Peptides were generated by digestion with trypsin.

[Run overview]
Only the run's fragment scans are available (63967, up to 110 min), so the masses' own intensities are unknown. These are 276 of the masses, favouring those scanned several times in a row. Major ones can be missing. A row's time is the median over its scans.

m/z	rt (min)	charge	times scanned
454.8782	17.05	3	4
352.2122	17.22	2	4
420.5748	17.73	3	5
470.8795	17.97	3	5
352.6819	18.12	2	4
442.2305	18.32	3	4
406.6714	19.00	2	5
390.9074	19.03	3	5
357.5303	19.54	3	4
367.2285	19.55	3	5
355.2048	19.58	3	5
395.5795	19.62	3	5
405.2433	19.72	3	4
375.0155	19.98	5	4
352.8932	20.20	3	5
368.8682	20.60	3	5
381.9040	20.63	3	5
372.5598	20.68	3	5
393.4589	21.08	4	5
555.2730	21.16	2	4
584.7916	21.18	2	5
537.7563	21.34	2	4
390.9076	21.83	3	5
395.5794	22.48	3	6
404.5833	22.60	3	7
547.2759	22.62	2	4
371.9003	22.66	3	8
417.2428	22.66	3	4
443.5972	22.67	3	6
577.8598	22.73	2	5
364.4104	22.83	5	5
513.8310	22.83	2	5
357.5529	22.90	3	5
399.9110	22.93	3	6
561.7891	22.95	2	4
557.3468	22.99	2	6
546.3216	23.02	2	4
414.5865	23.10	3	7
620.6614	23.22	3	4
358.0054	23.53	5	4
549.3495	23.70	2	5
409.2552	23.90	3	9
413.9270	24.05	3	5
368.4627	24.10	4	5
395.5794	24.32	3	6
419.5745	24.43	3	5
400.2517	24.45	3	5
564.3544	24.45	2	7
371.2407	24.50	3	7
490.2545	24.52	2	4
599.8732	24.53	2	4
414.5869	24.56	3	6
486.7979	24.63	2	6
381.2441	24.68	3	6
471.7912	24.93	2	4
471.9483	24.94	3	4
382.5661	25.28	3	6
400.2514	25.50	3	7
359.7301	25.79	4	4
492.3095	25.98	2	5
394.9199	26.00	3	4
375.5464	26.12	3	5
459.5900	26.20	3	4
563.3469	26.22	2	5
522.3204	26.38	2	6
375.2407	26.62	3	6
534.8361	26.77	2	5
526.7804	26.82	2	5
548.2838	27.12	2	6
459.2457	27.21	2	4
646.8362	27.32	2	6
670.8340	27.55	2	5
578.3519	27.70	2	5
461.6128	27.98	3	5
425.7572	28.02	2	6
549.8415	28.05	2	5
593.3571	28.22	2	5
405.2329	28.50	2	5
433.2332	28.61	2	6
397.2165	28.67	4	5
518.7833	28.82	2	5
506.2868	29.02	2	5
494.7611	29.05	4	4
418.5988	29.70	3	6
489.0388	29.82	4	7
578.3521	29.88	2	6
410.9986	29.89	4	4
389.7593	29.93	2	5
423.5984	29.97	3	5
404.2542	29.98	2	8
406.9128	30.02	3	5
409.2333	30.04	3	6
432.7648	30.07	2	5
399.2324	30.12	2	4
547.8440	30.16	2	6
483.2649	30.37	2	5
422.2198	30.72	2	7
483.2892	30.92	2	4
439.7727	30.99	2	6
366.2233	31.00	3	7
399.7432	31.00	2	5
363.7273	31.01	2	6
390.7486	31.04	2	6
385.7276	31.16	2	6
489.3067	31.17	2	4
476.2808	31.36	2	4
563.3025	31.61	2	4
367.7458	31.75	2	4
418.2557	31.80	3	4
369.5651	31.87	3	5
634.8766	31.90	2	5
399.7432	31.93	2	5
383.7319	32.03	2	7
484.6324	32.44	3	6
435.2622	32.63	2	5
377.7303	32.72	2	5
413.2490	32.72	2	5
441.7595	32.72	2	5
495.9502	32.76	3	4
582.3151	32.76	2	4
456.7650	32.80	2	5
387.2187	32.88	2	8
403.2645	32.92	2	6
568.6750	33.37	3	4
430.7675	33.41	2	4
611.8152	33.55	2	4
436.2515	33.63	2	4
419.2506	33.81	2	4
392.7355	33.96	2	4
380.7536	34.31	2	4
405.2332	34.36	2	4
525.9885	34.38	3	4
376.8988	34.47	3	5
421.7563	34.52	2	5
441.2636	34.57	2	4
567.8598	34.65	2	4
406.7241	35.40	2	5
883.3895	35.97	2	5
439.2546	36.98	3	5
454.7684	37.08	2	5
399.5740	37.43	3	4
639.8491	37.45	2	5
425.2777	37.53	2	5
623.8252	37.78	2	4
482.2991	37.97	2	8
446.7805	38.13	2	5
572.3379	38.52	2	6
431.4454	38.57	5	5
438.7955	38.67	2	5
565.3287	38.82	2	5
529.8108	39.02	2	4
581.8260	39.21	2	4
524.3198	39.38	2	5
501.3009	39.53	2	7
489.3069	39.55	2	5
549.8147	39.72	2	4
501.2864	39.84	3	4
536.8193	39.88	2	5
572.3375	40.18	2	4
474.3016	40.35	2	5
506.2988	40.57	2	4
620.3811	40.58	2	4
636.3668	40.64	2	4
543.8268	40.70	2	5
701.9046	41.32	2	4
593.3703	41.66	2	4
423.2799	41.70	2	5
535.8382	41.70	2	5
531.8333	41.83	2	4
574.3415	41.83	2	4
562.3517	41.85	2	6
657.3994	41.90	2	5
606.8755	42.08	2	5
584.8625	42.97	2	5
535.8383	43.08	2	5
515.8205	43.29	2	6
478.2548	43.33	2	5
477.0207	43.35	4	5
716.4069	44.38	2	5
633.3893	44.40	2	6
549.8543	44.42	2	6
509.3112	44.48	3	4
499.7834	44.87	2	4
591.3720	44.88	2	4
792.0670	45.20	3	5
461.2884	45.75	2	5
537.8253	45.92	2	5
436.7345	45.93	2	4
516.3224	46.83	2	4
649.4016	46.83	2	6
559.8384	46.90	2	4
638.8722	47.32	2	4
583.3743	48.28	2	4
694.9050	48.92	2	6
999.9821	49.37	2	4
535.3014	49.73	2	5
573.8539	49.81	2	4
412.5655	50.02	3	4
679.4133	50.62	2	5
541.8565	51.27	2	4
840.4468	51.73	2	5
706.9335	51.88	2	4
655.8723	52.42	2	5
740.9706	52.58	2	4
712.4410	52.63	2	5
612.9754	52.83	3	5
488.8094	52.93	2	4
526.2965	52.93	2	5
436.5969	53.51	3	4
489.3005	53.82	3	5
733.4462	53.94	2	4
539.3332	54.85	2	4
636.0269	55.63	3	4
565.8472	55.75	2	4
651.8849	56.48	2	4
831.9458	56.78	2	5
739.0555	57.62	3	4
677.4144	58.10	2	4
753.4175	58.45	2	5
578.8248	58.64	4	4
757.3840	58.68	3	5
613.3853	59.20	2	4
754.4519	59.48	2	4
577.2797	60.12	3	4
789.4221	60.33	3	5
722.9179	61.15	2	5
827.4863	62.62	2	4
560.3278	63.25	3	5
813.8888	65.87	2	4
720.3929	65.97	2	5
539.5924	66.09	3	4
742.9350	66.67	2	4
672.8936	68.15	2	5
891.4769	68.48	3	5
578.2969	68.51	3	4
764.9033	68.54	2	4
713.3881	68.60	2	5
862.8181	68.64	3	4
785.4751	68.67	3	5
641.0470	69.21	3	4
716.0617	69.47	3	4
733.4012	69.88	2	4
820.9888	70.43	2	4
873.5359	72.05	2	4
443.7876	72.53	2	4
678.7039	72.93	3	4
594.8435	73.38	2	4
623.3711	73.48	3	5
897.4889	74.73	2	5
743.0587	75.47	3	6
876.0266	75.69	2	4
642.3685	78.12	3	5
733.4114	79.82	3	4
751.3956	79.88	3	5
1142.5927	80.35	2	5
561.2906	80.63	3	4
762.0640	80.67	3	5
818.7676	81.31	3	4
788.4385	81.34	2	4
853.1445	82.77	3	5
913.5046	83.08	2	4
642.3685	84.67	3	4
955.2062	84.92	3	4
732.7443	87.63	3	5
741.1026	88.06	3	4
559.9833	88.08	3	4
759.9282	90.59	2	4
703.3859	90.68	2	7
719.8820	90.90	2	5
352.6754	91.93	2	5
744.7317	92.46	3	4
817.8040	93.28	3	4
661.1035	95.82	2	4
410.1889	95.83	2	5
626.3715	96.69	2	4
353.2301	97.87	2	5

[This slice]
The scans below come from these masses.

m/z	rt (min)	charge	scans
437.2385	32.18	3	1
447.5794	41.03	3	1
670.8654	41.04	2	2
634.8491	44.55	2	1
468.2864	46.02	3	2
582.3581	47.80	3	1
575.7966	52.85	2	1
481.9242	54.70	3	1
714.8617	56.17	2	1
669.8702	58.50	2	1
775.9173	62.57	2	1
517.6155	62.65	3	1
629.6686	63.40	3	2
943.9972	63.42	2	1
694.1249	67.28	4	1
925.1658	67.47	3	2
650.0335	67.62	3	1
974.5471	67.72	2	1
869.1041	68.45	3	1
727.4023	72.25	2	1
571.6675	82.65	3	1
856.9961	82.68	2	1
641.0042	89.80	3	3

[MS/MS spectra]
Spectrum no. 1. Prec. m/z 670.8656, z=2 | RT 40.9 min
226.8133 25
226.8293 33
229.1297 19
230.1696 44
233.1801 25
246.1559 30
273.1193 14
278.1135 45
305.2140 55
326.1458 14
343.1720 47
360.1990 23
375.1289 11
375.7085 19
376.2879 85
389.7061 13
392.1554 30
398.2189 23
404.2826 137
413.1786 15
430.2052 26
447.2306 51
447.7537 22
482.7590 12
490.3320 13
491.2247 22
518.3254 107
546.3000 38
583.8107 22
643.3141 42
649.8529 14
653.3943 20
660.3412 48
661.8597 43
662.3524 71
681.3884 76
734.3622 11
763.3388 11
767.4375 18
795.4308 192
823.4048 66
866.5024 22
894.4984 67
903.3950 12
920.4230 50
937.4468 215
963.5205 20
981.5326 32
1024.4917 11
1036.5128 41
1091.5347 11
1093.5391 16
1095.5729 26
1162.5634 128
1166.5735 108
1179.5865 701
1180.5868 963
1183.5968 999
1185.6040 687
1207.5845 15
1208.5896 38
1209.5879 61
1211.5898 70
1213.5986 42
Fragment assignments: 229.1297 (y2-NH3), 246.1559 (y2), 273.1193 (int. SNA), 305.2140 (whole tag), 343.1720 (y3-NH3), 360.1990 (y3), 376.2879 (a1), 392.1554 (int. NYN), 404.2826 (b1), 430.2052 (y4-NH3), 447.2306 (y4), 490.3320 (a2), 491.2247 (int. NYNV), 518.3254 (b2), 546.3000 (y5), 643.3141 (y6-NH3), 653.3943 (a3), 660.3412 (y6), 661.8597 (p-H2O++), 662.3524 (p-NH3++), 681.3884 (b3), 767.4375 (a4), 795.4308 (b4), 823.4048 (y7), 866.5024 (a5), 894.4984 (b5), 920.4230 (y8-NH3), 937.4468 (y8), 963.5205 (b6-H2O), 981.5326 (b6), 1095.5729 (b7)
Proposed peptide: [+304.2071]-VNYNVSNAR
Confidence: confident
Other candidates: none in contention

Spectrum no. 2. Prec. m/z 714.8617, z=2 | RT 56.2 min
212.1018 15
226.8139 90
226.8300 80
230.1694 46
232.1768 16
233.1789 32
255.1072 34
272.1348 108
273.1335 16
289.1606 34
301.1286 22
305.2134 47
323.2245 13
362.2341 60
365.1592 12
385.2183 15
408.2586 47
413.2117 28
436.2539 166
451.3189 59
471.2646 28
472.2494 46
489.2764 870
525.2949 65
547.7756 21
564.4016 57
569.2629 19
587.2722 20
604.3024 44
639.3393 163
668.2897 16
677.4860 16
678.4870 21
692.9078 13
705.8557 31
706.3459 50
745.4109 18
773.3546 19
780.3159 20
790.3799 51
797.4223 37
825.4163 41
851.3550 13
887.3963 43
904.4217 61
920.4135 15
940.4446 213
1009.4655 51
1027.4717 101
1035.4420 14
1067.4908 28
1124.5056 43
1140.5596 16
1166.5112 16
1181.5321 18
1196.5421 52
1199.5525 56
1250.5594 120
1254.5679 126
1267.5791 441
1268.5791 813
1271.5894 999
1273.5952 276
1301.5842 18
Fragment assignments: 272.1348 (y2-NH3), 289.1606 (y2), 305.2134 (whole tag), 362.2341 (b1), 385.2183 (y3-NH3), 471.2646 (y4-H2O), 472.2494 (y4-NH3), 489.2764 (y4), 525.2949 (b2), 587.2722 (y5-NH3), 604.3024 (y5), 639.3393 (b3), 705.8557 (p-H2O++), 706.3459 (p-NH3++), 773.3546 (y6-NH3), 790.3799 (y6), 797.4223 (a4), 825.4163 (b4), 887.3963 (y7-NH3), 904.4217 (y7), 940.4446 (b5), 1009.4655 (b6-H2O), 1027.4717 (b6), 1067.4908 (y8), 1140.5596 (b7)
Proposed peptide: [+304.2071]-GYNWDSINR
Confidence: confident
Other candidates: none in contention

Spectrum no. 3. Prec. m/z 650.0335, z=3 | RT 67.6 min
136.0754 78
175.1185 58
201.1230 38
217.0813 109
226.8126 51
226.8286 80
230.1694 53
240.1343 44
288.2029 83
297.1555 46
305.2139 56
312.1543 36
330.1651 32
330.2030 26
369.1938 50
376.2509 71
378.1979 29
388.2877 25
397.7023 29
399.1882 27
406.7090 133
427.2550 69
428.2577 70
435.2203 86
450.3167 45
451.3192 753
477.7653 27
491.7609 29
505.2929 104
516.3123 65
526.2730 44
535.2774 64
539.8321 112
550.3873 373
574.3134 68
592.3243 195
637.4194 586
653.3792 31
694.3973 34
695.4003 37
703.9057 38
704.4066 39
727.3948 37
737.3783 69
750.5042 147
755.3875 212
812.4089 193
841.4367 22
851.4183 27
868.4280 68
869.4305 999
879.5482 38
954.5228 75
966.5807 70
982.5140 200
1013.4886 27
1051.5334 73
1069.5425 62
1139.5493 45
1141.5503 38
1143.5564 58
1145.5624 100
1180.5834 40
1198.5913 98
Fragment assignments: 136.0754 (imm. Y), 201.1230 (int. IS), 217.0813 (int. ES), 305.2139 (whole tag), 312.1543 (int. ISE-H2O), 330.1651 (int. ISE), 376.2509 (b1), 451.3192 (y1), 505.2929 (b2), 550.3873 (y2), 574.3134 (b3-H2O), 592.3243 (b3), 637.4194 (y3), 727.3948 (a4), 737.3783 (b4-H2O), 750.5042 (y4), 755.3875 (b4), 812.4089 (b5), 841.4367 (a6), 851.4183 (b6-H2O), 869.4305 (b6), 879.5482 (y5), 954.5228 (a7), 966.5807 (y6), 982.5140 (b7), 1051.5334 (b8-H2O), 1069.5425 (b8), 1180.5834 (b9-H2O), 1198.5913 (b9)
Proposed peptide: [+304.2071]-AESYGGISELSVK[+304.2071]
Confidence: confident
Other candidates: none in contention

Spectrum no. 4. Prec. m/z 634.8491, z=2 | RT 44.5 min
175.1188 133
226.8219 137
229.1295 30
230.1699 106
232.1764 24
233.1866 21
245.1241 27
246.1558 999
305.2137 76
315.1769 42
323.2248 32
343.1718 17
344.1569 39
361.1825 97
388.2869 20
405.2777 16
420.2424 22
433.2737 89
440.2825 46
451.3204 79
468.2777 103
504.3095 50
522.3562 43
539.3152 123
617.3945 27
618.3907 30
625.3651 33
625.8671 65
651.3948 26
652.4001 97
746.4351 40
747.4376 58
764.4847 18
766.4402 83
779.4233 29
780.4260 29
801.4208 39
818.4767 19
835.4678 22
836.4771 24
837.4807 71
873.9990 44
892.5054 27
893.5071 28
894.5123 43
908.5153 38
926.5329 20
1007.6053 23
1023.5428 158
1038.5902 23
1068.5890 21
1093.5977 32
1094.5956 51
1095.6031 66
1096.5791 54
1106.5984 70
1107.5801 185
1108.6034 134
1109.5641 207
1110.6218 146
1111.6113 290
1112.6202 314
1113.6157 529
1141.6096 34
Fragment assignments: 175.1188 (y1), 229.1295 (y2-NH3), 246.1558 (y2), 305.2137 (whole tag), 343.1718 (y3-H2O), 344.1569 (y3-NH3), 361.1825 (y3), 440.2825 (a1), 468.2777 (b1), 539.3152 (b2), 652.4001 (b3), 766.4402 (b4), 801.4208 (y8), 837.4807 (b5), 908.5153 (b6), 1023.5428 (b7)
Proposed peptide: [+304.2071]-YALNAAN[+0.9840]AR
Confidence: confident
Other candidates: none in contention

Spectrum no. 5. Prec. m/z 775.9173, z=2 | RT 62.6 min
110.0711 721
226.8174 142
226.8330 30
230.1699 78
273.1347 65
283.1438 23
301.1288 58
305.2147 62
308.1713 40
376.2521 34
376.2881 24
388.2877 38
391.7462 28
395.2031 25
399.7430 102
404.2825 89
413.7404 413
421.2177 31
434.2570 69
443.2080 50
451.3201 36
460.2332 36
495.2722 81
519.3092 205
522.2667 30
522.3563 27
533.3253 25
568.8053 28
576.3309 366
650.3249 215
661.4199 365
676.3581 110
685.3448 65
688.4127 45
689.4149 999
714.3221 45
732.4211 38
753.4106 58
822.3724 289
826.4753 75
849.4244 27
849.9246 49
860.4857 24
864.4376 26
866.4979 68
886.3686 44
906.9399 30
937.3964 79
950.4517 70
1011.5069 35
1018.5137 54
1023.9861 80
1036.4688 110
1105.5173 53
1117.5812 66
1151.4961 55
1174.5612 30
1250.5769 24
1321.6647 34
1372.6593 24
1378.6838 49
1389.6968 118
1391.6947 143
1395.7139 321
Fragment assignments: 305.2147 (whole tag), 434.2570 (b1), 443.2080 (y4-NH3), 460.2332 (y4), 533.3253 (b2), 685.3448 (y6), 753.4106 (b4), 866.4979 (b5), 1018.5137 (y9), 1117.5812 (y10)
Proposed peptide: [+304.2071]-EVGYLPQPMGR
Confidence: probable
Other candidates: none in contention
Probable second peptide in the scan: [+304.2071]-VDGLHYFSDNK[+304.2071]DVDGDQTYM[+15.9949]R (4+), giving 519.3092 (b2), 576.3309 (b3), 689.4149 (b4), 714.3221 (y5), 826.4753 (b5), 886.3686 (y7)

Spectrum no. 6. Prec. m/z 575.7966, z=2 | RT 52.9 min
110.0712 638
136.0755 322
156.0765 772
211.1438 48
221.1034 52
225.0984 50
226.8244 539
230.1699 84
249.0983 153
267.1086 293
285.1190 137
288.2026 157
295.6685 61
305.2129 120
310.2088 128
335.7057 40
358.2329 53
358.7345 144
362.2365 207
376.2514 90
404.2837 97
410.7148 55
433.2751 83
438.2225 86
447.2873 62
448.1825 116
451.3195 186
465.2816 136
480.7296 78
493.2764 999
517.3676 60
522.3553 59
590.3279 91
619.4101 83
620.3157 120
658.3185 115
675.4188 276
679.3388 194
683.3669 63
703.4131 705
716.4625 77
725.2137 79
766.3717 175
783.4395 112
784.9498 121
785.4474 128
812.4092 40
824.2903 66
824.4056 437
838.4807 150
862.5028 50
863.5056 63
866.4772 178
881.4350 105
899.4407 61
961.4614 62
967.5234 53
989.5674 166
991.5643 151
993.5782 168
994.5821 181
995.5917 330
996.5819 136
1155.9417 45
Fragment assignments: 110.0712 (imm. H), 136.0755 (imm. Y), 156.0765 (y1), 211.1438 (int. PL), 267.1086 (y2-H2O), 285.1190 (y2), 305.2129 (whole tag), 362.2365 (b1), 448.1825 (y3), 465.2816 (a2), 493.2764 (b2), 590.3279 (b3), 658.3185 (y5), 675.4188 (a4), 703.4131 (b4), 838.4807 (a5), 866.4772 (b5)
Proposed peptide: [+304.2071]-GMPLYEH
Confidence: confident
Other candidates: none in contention

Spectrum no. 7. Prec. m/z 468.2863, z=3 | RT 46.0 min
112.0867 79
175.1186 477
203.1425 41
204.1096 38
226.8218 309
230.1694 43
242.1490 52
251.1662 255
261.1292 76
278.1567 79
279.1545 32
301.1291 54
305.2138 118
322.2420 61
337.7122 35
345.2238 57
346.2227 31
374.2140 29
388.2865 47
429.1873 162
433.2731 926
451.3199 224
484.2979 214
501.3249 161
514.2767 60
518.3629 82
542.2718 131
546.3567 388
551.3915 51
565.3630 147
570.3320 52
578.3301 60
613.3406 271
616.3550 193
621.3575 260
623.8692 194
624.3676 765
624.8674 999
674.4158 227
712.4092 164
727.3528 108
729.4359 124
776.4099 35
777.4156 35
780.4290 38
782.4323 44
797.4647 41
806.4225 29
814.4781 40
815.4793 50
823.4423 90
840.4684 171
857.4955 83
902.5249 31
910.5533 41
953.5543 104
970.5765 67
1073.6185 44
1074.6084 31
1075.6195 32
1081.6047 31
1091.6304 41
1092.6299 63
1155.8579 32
Fragment assignments: 112.0867 (imm. R-NH3), 175.1186 (y1), 242.1490 (int. IQ), 251.1662 (y4++), 305.2138 (whole tag), 433.2731 (b1), 484.2979 (y4-NH3), 501.3249 (y4), 518.3629 (a2), 546.3567 (b2), 613.3406 (y5-NH3), 674.4158 (b3), 712.4092 (y6-NH3), 729.4359 (y6), 840.4684 (y7-NH3), 857.4955 (y7), 902.5249 (b5), 953.5543 (y8-NH3), 970.5765 (y8)
Proposed peptide: [+304.2071]-QIQVEGLRR
Confidence: confident
Other candidates: none in contention

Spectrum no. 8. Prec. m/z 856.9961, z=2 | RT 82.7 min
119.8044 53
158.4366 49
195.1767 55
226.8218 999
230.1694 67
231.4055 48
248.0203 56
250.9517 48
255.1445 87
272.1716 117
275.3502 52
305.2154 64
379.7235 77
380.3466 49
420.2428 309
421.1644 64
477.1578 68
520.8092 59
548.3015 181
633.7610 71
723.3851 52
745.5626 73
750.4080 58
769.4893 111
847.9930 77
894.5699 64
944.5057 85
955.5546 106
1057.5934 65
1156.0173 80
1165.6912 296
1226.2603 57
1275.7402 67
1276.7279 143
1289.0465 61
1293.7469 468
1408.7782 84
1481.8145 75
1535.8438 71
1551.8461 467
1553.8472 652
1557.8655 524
Fragment assignments: 255.1445 (y2-NH3), 272.1716 (y2), 305.2154 (whole tag), 420.2428 (b1), 548.3015 (b2), 769.4893 (y7), 847.9930 (p-H2O++), 944.5057 (b6), 955.5546 (y9), 1057.5934 (b7), 1165.6912 (y11), 1275.7402 (y12-H2O), 1276.7279 (y12-NH3), 1293.7469 (y12)
Proposed peptide: [+304.2071]-DQPLGELALSIPR
Confidence: confident
Other candidates: none in contention

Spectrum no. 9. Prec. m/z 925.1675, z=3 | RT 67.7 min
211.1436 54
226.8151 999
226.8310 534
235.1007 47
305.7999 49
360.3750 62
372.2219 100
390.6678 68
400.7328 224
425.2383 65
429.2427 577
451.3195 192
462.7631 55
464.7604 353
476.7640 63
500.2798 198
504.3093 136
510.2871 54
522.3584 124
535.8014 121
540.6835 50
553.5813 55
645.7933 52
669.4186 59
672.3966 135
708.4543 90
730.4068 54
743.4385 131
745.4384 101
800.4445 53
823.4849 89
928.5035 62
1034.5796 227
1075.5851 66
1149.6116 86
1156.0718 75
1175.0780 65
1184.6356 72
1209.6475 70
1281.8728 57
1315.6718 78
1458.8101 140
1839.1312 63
Fragment assignments: 425.2383 (int. PLVD), 451.3195 (y1), 504.3093 (b3), 522.3584 (y2), 672.3966 (b5), 708.4543 (y4), 743.4385 (b6), 800.4445 (b7), 823.4849 (y5), 928.5035 (b9), 1034.5796 (y7), 1149.6116 (y8), 1184.6356 (b13), 1315.6718 (b14), 1458.8101 (y11)
Proposed peptide: [+304.2071]-GAAPAAGGAAAGGMPLVDPNDSVAK[+304.2071]
Confidence: confident
Other candidates: none in contention

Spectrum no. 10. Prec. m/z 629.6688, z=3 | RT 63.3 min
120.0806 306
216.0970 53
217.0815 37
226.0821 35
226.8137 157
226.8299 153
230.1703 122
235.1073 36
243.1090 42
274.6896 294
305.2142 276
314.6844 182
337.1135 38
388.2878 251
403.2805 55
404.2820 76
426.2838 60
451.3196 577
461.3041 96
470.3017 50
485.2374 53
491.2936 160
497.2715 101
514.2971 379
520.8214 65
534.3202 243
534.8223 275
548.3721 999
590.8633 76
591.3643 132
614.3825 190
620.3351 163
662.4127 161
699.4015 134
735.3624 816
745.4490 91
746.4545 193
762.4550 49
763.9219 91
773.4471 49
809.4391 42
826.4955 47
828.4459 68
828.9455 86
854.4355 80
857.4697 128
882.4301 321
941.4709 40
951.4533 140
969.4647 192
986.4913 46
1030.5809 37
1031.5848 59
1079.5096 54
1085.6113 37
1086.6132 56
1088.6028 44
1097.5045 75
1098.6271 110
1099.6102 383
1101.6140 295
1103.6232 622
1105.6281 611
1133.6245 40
Fragment assignments: 120.0806 (imm. F), 274.6896 (y2++), 305.2142 (whole tag), 451.3196 (y1), 491.2936 (b1), 548.3721 (y2), 620.3351 (b2), 662.4127 (y3), 735.3624 (b3), 773.4471 (y4-NH3), 854.4355 (a4), 882.4301 (b4), 941.4709 (a5), 951.4533 (b5-H2O), 969.4647 (b5), 1079.5096 (b6-H2O)
Proposed peptide: [+304.2071]-WEDFSQQNPK[+304.2071]
Confidence: confident
Other candidates: none in contention

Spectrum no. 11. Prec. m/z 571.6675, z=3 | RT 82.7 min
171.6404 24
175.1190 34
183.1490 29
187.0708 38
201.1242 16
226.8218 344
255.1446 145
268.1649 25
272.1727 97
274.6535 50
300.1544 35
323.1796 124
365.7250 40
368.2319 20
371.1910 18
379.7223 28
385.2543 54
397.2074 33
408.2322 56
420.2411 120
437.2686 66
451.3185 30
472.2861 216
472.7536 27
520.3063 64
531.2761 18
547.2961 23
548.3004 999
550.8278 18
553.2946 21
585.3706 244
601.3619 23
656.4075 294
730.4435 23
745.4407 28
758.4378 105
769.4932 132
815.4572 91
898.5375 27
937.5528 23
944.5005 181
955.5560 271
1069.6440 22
The same neutral mass as scan 8, at another charge and at about the same time. Shared peaks include that scan's b1, b2, b6, y2, y7 and y9.
Fragment assignments: 175.1190 (y1), 187.0708 (int. GE), 201.1242 (int. LS), 255.1446 (y2-NH3), 268.1649 (int. PLG), 272.1727 (y2), 300.1544 (int. LGE), 368.2319 (y3-NH3), 371.1910 (int. GELA), 385.2543 (y3), 397.2074 (int. PLGE), 420.2411 (b1), 472.2861 (y4), 520.3063 (a2), 531.2761 (b2-NH3), 548.3004 (b2), 585.3706 (y5), 656.4075 (y6), 730.4435 (a4), 758.4378 (b4), 769.4932 (y7), 815.4572 (b5), 898.5375 (y8), 937.5528 (y9-H2O), 944.5005 (b6), 955.5560 (y9)
Proposed peptide: [+304.2071]-DQPLGELALSIPR
Confidence: confident
Other candidates: none in contention

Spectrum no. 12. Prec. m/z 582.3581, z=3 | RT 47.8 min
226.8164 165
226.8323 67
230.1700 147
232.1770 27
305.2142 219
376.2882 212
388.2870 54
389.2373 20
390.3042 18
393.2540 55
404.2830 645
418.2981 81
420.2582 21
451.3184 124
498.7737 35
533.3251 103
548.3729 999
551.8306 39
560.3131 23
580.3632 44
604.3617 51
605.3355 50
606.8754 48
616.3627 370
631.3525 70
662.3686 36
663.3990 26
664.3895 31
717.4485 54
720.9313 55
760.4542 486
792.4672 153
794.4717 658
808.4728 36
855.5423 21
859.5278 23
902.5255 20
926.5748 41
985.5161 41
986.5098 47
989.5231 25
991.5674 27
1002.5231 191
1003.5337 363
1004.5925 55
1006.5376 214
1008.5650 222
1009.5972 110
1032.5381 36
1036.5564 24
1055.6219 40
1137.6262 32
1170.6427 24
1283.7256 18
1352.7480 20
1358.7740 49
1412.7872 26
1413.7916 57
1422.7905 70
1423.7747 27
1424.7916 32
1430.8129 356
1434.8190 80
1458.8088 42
Fragment assignments: 305.2142 (whole tag), 390.3042 (a1), 418.2981 (b1), 451.3184 (y1), 533.3251 (b2), 580.3632 (y2), 606.8754 (y5++), 662.3686 (b3), 664.3895 (y6++)
Proposed peptide: [+304.2071]-LDEAK[+304.2071]EK[+304.2071]
Confidence: probable
Other candidates: none in contention
Probable second peptide in the scan: [+304.2071]-VEALANSR (2+), giving 560.3131 (y5), 604.3617 (b3), 631.3525 (y6), 717.4485 (b4), 902.5255 (b6)

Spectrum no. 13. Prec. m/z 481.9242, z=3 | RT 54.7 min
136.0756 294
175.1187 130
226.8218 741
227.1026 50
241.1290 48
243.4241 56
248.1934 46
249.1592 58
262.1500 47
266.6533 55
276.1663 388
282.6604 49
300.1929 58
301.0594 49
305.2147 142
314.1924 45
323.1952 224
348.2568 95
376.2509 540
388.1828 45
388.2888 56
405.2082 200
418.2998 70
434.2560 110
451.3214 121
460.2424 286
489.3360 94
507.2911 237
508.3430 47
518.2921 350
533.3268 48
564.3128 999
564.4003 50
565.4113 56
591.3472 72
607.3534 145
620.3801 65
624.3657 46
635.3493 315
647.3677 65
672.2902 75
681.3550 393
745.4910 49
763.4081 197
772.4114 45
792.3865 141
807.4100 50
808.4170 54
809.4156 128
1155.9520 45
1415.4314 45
Fragment assignments: 136.0756 (imm. Y), 175.1187 (y1), 276.1663 (y2), 305.2147 (whole tag), 348.2568 (a1), 376.2509 (b1), 388.1828 (y3-NH3), 405.2082 (y3), 507.2911 (b2), 518.2921 (y4), 564.3128 (b3), 607.3534 (a4), 635.3493 (b4), 681.3550 (y5), 763.4081 (b5), 792.3865 (y6-NH3), 809.4156 (y6)
Proposed peptide: [+304.2071]-AMGAQYLETR
Confidence: confident
Other candidates: none in contention

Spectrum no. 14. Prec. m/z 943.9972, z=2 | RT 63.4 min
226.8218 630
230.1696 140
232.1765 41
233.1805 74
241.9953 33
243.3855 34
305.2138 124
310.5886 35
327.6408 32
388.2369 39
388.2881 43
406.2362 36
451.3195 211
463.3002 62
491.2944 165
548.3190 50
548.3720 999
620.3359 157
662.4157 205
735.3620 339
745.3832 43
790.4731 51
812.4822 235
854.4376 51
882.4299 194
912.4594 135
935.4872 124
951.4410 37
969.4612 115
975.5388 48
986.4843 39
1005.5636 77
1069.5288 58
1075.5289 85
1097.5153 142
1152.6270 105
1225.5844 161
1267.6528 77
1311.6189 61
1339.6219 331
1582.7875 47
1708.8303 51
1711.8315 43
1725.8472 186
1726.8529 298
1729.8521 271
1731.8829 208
Same neutral mass as scan 10, at another charge and at about the same time. The peaks in common include scan 10's b1, b2, b3, b4, b5, y1, y2 and y3.
Fragment assignments: 305.2138 (whole tag), 451.3195 (y1), 463.3002 (a1), 491.2944 (b1), 548.3720 (y2), 620.3359 (b2), 662.4157 (y3), 735.3620 (b3), 790.4731 (y4), 854.4376 (a4), 882.4299 (b4), 935.4872 (p-NH3++), 969.4612 (b5), 1005.5636 (y6), 1069.5288 (a6), 1097.5153 (b6), 1152.6270 (y7), 1225.5844 (b7), 1267.6528 (y8), 1311.6189 (a8), 1339.6219 (b8)
Proposed peptide: [+304.2071]-WEDFSQQNPK[+304.2071]
Confidence: confident
Other candidates: none in contention

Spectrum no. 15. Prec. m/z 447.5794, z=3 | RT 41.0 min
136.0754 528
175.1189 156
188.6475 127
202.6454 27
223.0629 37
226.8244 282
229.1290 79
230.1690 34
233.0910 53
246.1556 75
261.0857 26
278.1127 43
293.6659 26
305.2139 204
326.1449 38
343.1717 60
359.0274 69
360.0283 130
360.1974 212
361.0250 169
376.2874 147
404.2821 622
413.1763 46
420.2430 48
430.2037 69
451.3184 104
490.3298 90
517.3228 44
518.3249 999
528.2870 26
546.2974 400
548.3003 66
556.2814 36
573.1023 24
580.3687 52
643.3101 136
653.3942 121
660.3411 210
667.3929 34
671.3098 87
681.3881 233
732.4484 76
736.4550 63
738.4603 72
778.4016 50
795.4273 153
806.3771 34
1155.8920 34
The same neutral mass as scan 1, at another charge and at about the same time. Shared peaks include scan 1's b1, b2, b3, b4, y2, y3, y5 and y6.
Fragment assignments: 136.0754 (imm. Y), 175.1189 (y1), 229.1290 (y2-NH3), 246.1556 (y2), 278.1127 (int. NY), 305.2139 (whole tag), 343.1717 (y3-NH3), 360.1974 (y3), 376.2874 (a1), 404.2821 (b1), 430.2037 (y4-NH3), 490.3298 (a2), 518.3249 (b2), 528.2870 (y5-H2O), 546.2974 (y5), 643.3101 (y6-NH3), 653.3942 (a3), 660.3411 (y6), 681.3881 (b3), 778.4016 (b4-NH3), 795.4273 (b4), 806.3771 (y7-NH3)
Proposed peptide: [+304.2071]-VNYNVSNAR
Confidence: confident
Other candidates: none in contention

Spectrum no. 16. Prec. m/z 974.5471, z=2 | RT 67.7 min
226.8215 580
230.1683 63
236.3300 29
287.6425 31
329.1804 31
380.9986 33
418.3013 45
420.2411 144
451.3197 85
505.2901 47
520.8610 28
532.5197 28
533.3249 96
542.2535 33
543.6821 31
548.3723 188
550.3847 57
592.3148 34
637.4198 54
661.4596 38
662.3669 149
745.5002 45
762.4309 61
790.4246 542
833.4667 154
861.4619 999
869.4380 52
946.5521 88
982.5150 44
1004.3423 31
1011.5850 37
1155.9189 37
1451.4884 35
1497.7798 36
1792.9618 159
The same neutral mass as scan 3, at another charge and at about the same time. Shared peaks include scan 3's b2, b3, b6, b7, y1, y2 and y3.
Fragment assignments: 451.3197 (y1), 505.2901 (b2), 550.3847 (y2), 592.3148 (b3), 637.4198 (y3), 869.4380 (b6), 982.5150 (b7), 1497.7798 (b12)
Proposed peptide: [+304.2071]-AESYGGISELSVK[+304.2071]
Confidence: probable
Other candidates: none in contention

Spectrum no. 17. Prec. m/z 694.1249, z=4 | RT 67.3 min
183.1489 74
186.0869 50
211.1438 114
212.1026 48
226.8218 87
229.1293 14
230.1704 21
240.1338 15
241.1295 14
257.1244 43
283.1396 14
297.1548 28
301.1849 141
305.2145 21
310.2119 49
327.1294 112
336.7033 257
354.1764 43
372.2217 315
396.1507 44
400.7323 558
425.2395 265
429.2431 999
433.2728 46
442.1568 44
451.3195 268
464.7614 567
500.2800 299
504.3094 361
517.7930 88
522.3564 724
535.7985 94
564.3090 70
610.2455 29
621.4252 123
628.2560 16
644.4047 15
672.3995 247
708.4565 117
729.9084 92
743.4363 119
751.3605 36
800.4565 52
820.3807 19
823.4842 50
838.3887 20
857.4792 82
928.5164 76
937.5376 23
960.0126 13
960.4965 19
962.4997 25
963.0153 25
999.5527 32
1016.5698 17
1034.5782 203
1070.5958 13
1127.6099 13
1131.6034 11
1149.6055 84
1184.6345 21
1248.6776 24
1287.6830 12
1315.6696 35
The same neutral mass as scan 9, in a different charge state and at about the same time. Shared peaks include that scan's b13, b14, y1, y2, y4, y5, y7 and y8.
Fragment assignments: 186.0869 (int. AGG), 240.1338 (int. AAP), 257.1244 (int. AAGG), 297.1548 (int. PAAG), 305.2145 (whole tag), 310.2119 (int. PLV), 327.1294 (int. DPN), 354.1764 (int. PAAGG), 425.2395 (int. PLVD), 433.2728 (b2), 442.1568 (int. DPND), 451.3195 (y1), 504.3094 (b3), 517.7930 (y7++), 522.3564 (y2), 621.4252 (y3), 644.4047 (a5), 672.3995 (b5), 708.4565 (y4), 729.9084 (y11++), 743.4363 (b6), 800.4565 (b7), 823.4842 (y5), 857.4792 (b8), 928.5164 (b9), 999.5527 (b10), 1016.5698 (y7-H2O), 1034.5782 (y7), 1070.5958 (b11), 1127.6099 (b12), 1131.6034 (y8-H2O), 1149.6055 (y8), 1184.6345 (b13), 1248.6776 (y9), 1287.6830 (a14), 1315.6696 (b14)
Proposed peptide: [+304.2071]-GAAPAAGGAAAGGMPLVDPNDSVAK[+304.2071]
Confidence: confident
Other candidates: none in contention

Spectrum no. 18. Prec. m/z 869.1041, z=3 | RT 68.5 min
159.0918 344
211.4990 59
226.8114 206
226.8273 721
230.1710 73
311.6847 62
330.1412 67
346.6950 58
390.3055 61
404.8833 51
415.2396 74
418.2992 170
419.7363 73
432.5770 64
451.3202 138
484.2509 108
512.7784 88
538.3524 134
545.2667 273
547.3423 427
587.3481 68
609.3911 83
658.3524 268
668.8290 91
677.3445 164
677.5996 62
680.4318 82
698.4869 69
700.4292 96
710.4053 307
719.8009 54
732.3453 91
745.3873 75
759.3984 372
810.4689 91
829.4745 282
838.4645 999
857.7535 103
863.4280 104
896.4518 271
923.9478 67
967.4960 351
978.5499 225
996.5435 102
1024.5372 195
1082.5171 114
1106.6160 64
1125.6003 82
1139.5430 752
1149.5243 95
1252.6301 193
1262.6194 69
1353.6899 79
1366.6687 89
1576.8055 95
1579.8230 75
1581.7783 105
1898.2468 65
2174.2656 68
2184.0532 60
Fragment assignments: 159.0918 (imm. W), 330.1412 (int. TNN), 390.3055 (a1), 418.2992 (b1), 484.2509 (y9++), 545.2667 (y5), 547.3423 (b2), 658.3524 (y6), 710.4053 (b3), 732.3453 (y14-NH3++), 759.3984 (y7), 810.4689 (a4), 838.4645 (b4), 863.4280 (p-NH3+++), 896.4518 (y8), 923.9478 (b13++), 967.4960 (y9), 996.5435 (a5), 1024.5372 (b5), 1082.5171 (y10), 1125.6003 (b6), 1139.5430 (y11), 1252.6301 (y12), 1353.6899 (b8), 1366.6687 (y13), 1581.7783 (y15)
Proposed peptide: [+304.2071]-LEYQWTNNIGDAHTIGTRPD
Confidence: confident
Other candidates: none in contention

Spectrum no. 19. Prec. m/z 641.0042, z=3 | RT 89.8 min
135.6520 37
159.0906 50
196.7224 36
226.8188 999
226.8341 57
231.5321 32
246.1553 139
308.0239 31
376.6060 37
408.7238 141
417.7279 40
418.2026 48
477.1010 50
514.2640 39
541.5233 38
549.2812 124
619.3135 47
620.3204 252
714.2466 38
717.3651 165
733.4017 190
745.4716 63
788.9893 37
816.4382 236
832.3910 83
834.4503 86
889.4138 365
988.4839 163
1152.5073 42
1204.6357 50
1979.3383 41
Fragment assignments: 159.0906 (imm. W), 246.1553 (y2), 418.2026 (y4), 514.2640 (y5-NH3), 549.2812 (b2), 620.3204 (b3), 717.3651 (y6), 733.4017 (b4), 816.4382 (b5-H2O), 832.3910 (y7), 834.4503 (b5), 889.4138 (y8), 988.4839 (y9), 1204.6357 (b9)
Proposed peptide: [+304.2071]-EDALTVVGDWLGDAR
Confidence: confident
Other candidates: none in contention

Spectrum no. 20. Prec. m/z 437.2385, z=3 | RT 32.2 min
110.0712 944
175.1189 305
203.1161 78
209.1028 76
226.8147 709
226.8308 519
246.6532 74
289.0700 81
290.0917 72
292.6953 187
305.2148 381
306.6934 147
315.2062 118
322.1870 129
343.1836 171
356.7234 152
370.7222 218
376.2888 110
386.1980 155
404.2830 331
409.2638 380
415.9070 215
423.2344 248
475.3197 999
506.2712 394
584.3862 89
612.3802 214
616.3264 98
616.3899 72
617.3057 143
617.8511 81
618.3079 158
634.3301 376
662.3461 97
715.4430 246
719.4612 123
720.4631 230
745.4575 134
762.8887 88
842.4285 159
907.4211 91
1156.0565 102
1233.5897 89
Fragment assignments: 110.0712 (imm. H), 175.1189 (y1), 203.1161 (y3-H2O++), 305.2148 (whole tag), 306.6934 (b3++), 322.1870 (y2), 370.7222 (b4++), 376.2888 (a1), 404.2830 (b1), 415.9070 (p-CH4SO+++), 423.2344 (y3), 475.3197 (b2), 506.2712 (y4-CH4SO), 584.3862 (a3), 612.3802 (b3), 634.3301 (y5-CH4SO), 842.4285 (y7-CH4SO)
Proposed peptide: [+304.2071]-VAHQM[+15.9949]TFR
Confidence: confident
Other candidates: none in contention

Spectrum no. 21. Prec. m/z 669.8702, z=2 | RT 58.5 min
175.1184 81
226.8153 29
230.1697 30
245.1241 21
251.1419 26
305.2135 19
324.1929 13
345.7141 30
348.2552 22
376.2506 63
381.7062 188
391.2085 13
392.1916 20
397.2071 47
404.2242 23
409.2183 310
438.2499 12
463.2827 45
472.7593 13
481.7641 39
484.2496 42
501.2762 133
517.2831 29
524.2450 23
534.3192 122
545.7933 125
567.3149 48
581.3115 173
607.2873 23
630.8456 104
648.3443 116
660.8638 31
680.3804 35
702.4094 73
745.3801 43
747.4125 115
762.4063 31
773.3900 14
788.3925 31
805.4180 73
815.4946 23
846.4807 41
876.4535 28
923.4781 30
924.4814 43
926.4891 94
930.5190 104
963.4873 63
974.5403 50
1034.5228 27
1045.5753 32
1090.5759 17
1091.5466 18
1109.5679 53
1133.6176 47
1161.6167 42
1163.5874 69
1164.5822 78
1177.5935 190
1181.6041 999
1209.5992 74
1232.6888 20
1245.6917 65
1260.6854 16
Fragment assignments: 175.1184 (y1), 245.1241 (y2-NH3), 305.2135 (whole tag), 348.2552 (a1), 376.2506 (b1), 391.2085 (y3-H2O), 392.1916 (y3-NH3), 397.2071 (int. PALD), 409.2183 (y3), 463.2827 (b2), 524.2450 (y4), 534.3192 (b3), 660.8638 (p-H2O++), 702.4094 (b5), 788.3925 (y7-NH3), 805.4180 (y7), 815.4946 (b6), 876.4535 (y8), 930.5190 (b7), 963.4873 (y9)
Proposed peptide: [+304.2071]-ASAPALDFSR
Confidence: confident
Other candidates: none in contention

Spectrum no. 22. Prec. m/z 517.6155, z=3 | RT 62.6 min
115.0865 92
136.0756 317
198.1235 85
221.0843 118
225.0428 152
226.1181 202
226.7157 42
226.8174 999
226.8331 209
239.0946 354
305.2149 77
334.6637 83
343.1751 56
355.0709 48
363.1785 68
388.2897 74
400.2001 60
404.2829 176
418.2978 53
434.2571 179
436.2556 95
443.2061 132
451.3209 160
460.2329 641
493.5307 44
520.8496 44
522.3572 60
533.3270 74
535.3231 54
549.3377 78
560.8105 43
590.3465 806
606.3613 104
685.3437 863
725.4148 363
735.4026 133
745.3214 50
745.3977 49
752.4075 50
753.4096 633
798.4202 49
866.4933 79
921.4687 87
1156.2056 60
Same neutral mass as scan 5, in a different charge state and at about the same time. The peaks in common include scan 5's b1, b2, b4, b5, y4 and y6.
Fragment assignments: 136.0756 (imm. Y), 198.1235 (int. PQ-CO), 226.1181 (int. PQ), 305.2149 (whole tag), 334.6637 (y6-NH3++), 343.1751 (y6++), 363.1785 (y3), 434.2571 (b1), 436.2556 (int. LPQP), 443.2061 (y4-NH3), 460.2329 (y4), 533.3270 (b2), 590.3465 (b3), 685.3437 (y6), 725.4148 (a4), 735.4026 (b4-H2O), 753.4096 (b4), 798.4202 (y7), 866.4933 (b5)
Proposed peptide: [+304.2071]-EVGYLPQPMGR
Confidence: confident
Other candidates: none in contention

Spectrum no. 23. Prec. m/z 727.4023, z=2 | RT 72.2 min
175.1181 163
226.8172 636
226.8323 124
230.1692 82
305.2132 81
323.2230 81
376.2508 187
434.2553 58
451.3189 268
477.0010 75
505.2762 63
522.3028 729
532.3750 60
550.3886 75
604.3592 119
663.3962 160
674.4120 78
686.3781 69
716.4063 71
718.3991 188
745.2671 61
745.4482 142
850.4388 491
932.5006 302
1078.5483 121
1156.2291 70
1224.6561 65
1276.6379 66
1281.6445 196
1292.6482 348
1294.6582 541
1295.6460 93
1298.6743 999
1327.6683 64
Fragment assignments: 175.1181 (y1), 305.2132 (whole tag), 376.2508 (b1), 505.2762 (y4-NH3), 522.3028 (y4), 604.3592 (b3), 718.3991 (b4), 850.4388 (y7), 932.5006 (b6), 1078.5483 (y9)
Proposed peptide: [+304.2071]-ALDNVDFSLR
Confidence: likely
Other candidates: none in contention

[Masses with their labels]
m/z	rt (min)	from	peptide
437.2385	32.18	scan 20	[+304.2071]-VAHQM[+15.9949]TFR
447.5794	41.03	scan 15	[+304.2071]-VNYNVSNAR
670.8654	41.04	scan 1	[+304.2071]-VNYNVSNAR
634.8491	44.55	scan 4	[+304.2071]-YALNAAN[+0.9840]AR
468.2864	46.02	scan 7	[+304.2071]-QIQVEGLRR
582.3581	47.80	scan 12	[+304.2071]-LDEAK[+304.2071]EK[+304.2071]
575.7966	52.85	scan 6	[+304.2071]-GMPLYEH
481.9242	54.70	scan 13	[+304.2071]-AMGAQYLETR
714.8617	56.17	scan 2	[+304.2071]-GYNWDSINR
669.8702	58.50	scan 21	[+304.2071]-ASAPALDFSR
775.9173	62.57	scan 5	[+304.2071]-EVGYLPQPMGR
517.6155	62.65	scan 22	[+304.2071]-EVGYLPQPMGR
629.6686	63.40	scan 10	[+304.2071]-WEDFSQQNPK[+304.2071]
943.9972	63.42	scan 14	[+304.2071]-WEDFSQQNPK[+304.2071]
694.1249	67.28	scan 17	[+304.2071]-GAAPAAGGAAAGGMPLVDPNDSVAK[+304.2071]
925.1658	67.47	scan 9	[+304.2071]-GAAPAAGGAAAGGMPLVDPNDSVAK[+304.2071]
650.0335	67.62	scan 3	[+304.2071]-AESYGGISELSVK[+304.2071]
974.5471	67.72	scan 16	[+304.2071]-AESYGGISELSVK[+304.2071]
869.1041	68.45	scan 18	[+304.2071]-LEYQWTNNIGDAHTIGTRPD
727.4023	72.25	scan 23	[+304.2071]-ALDNVDFSLR (uncertain)
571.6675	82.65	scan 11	[+304.2071]-DQPLGELALSIPR
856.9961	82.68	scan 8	[+304.2071]-DQPLGELALSIPR
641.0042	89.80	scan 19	[+304.2071]-EDALTVVGDWLGDAR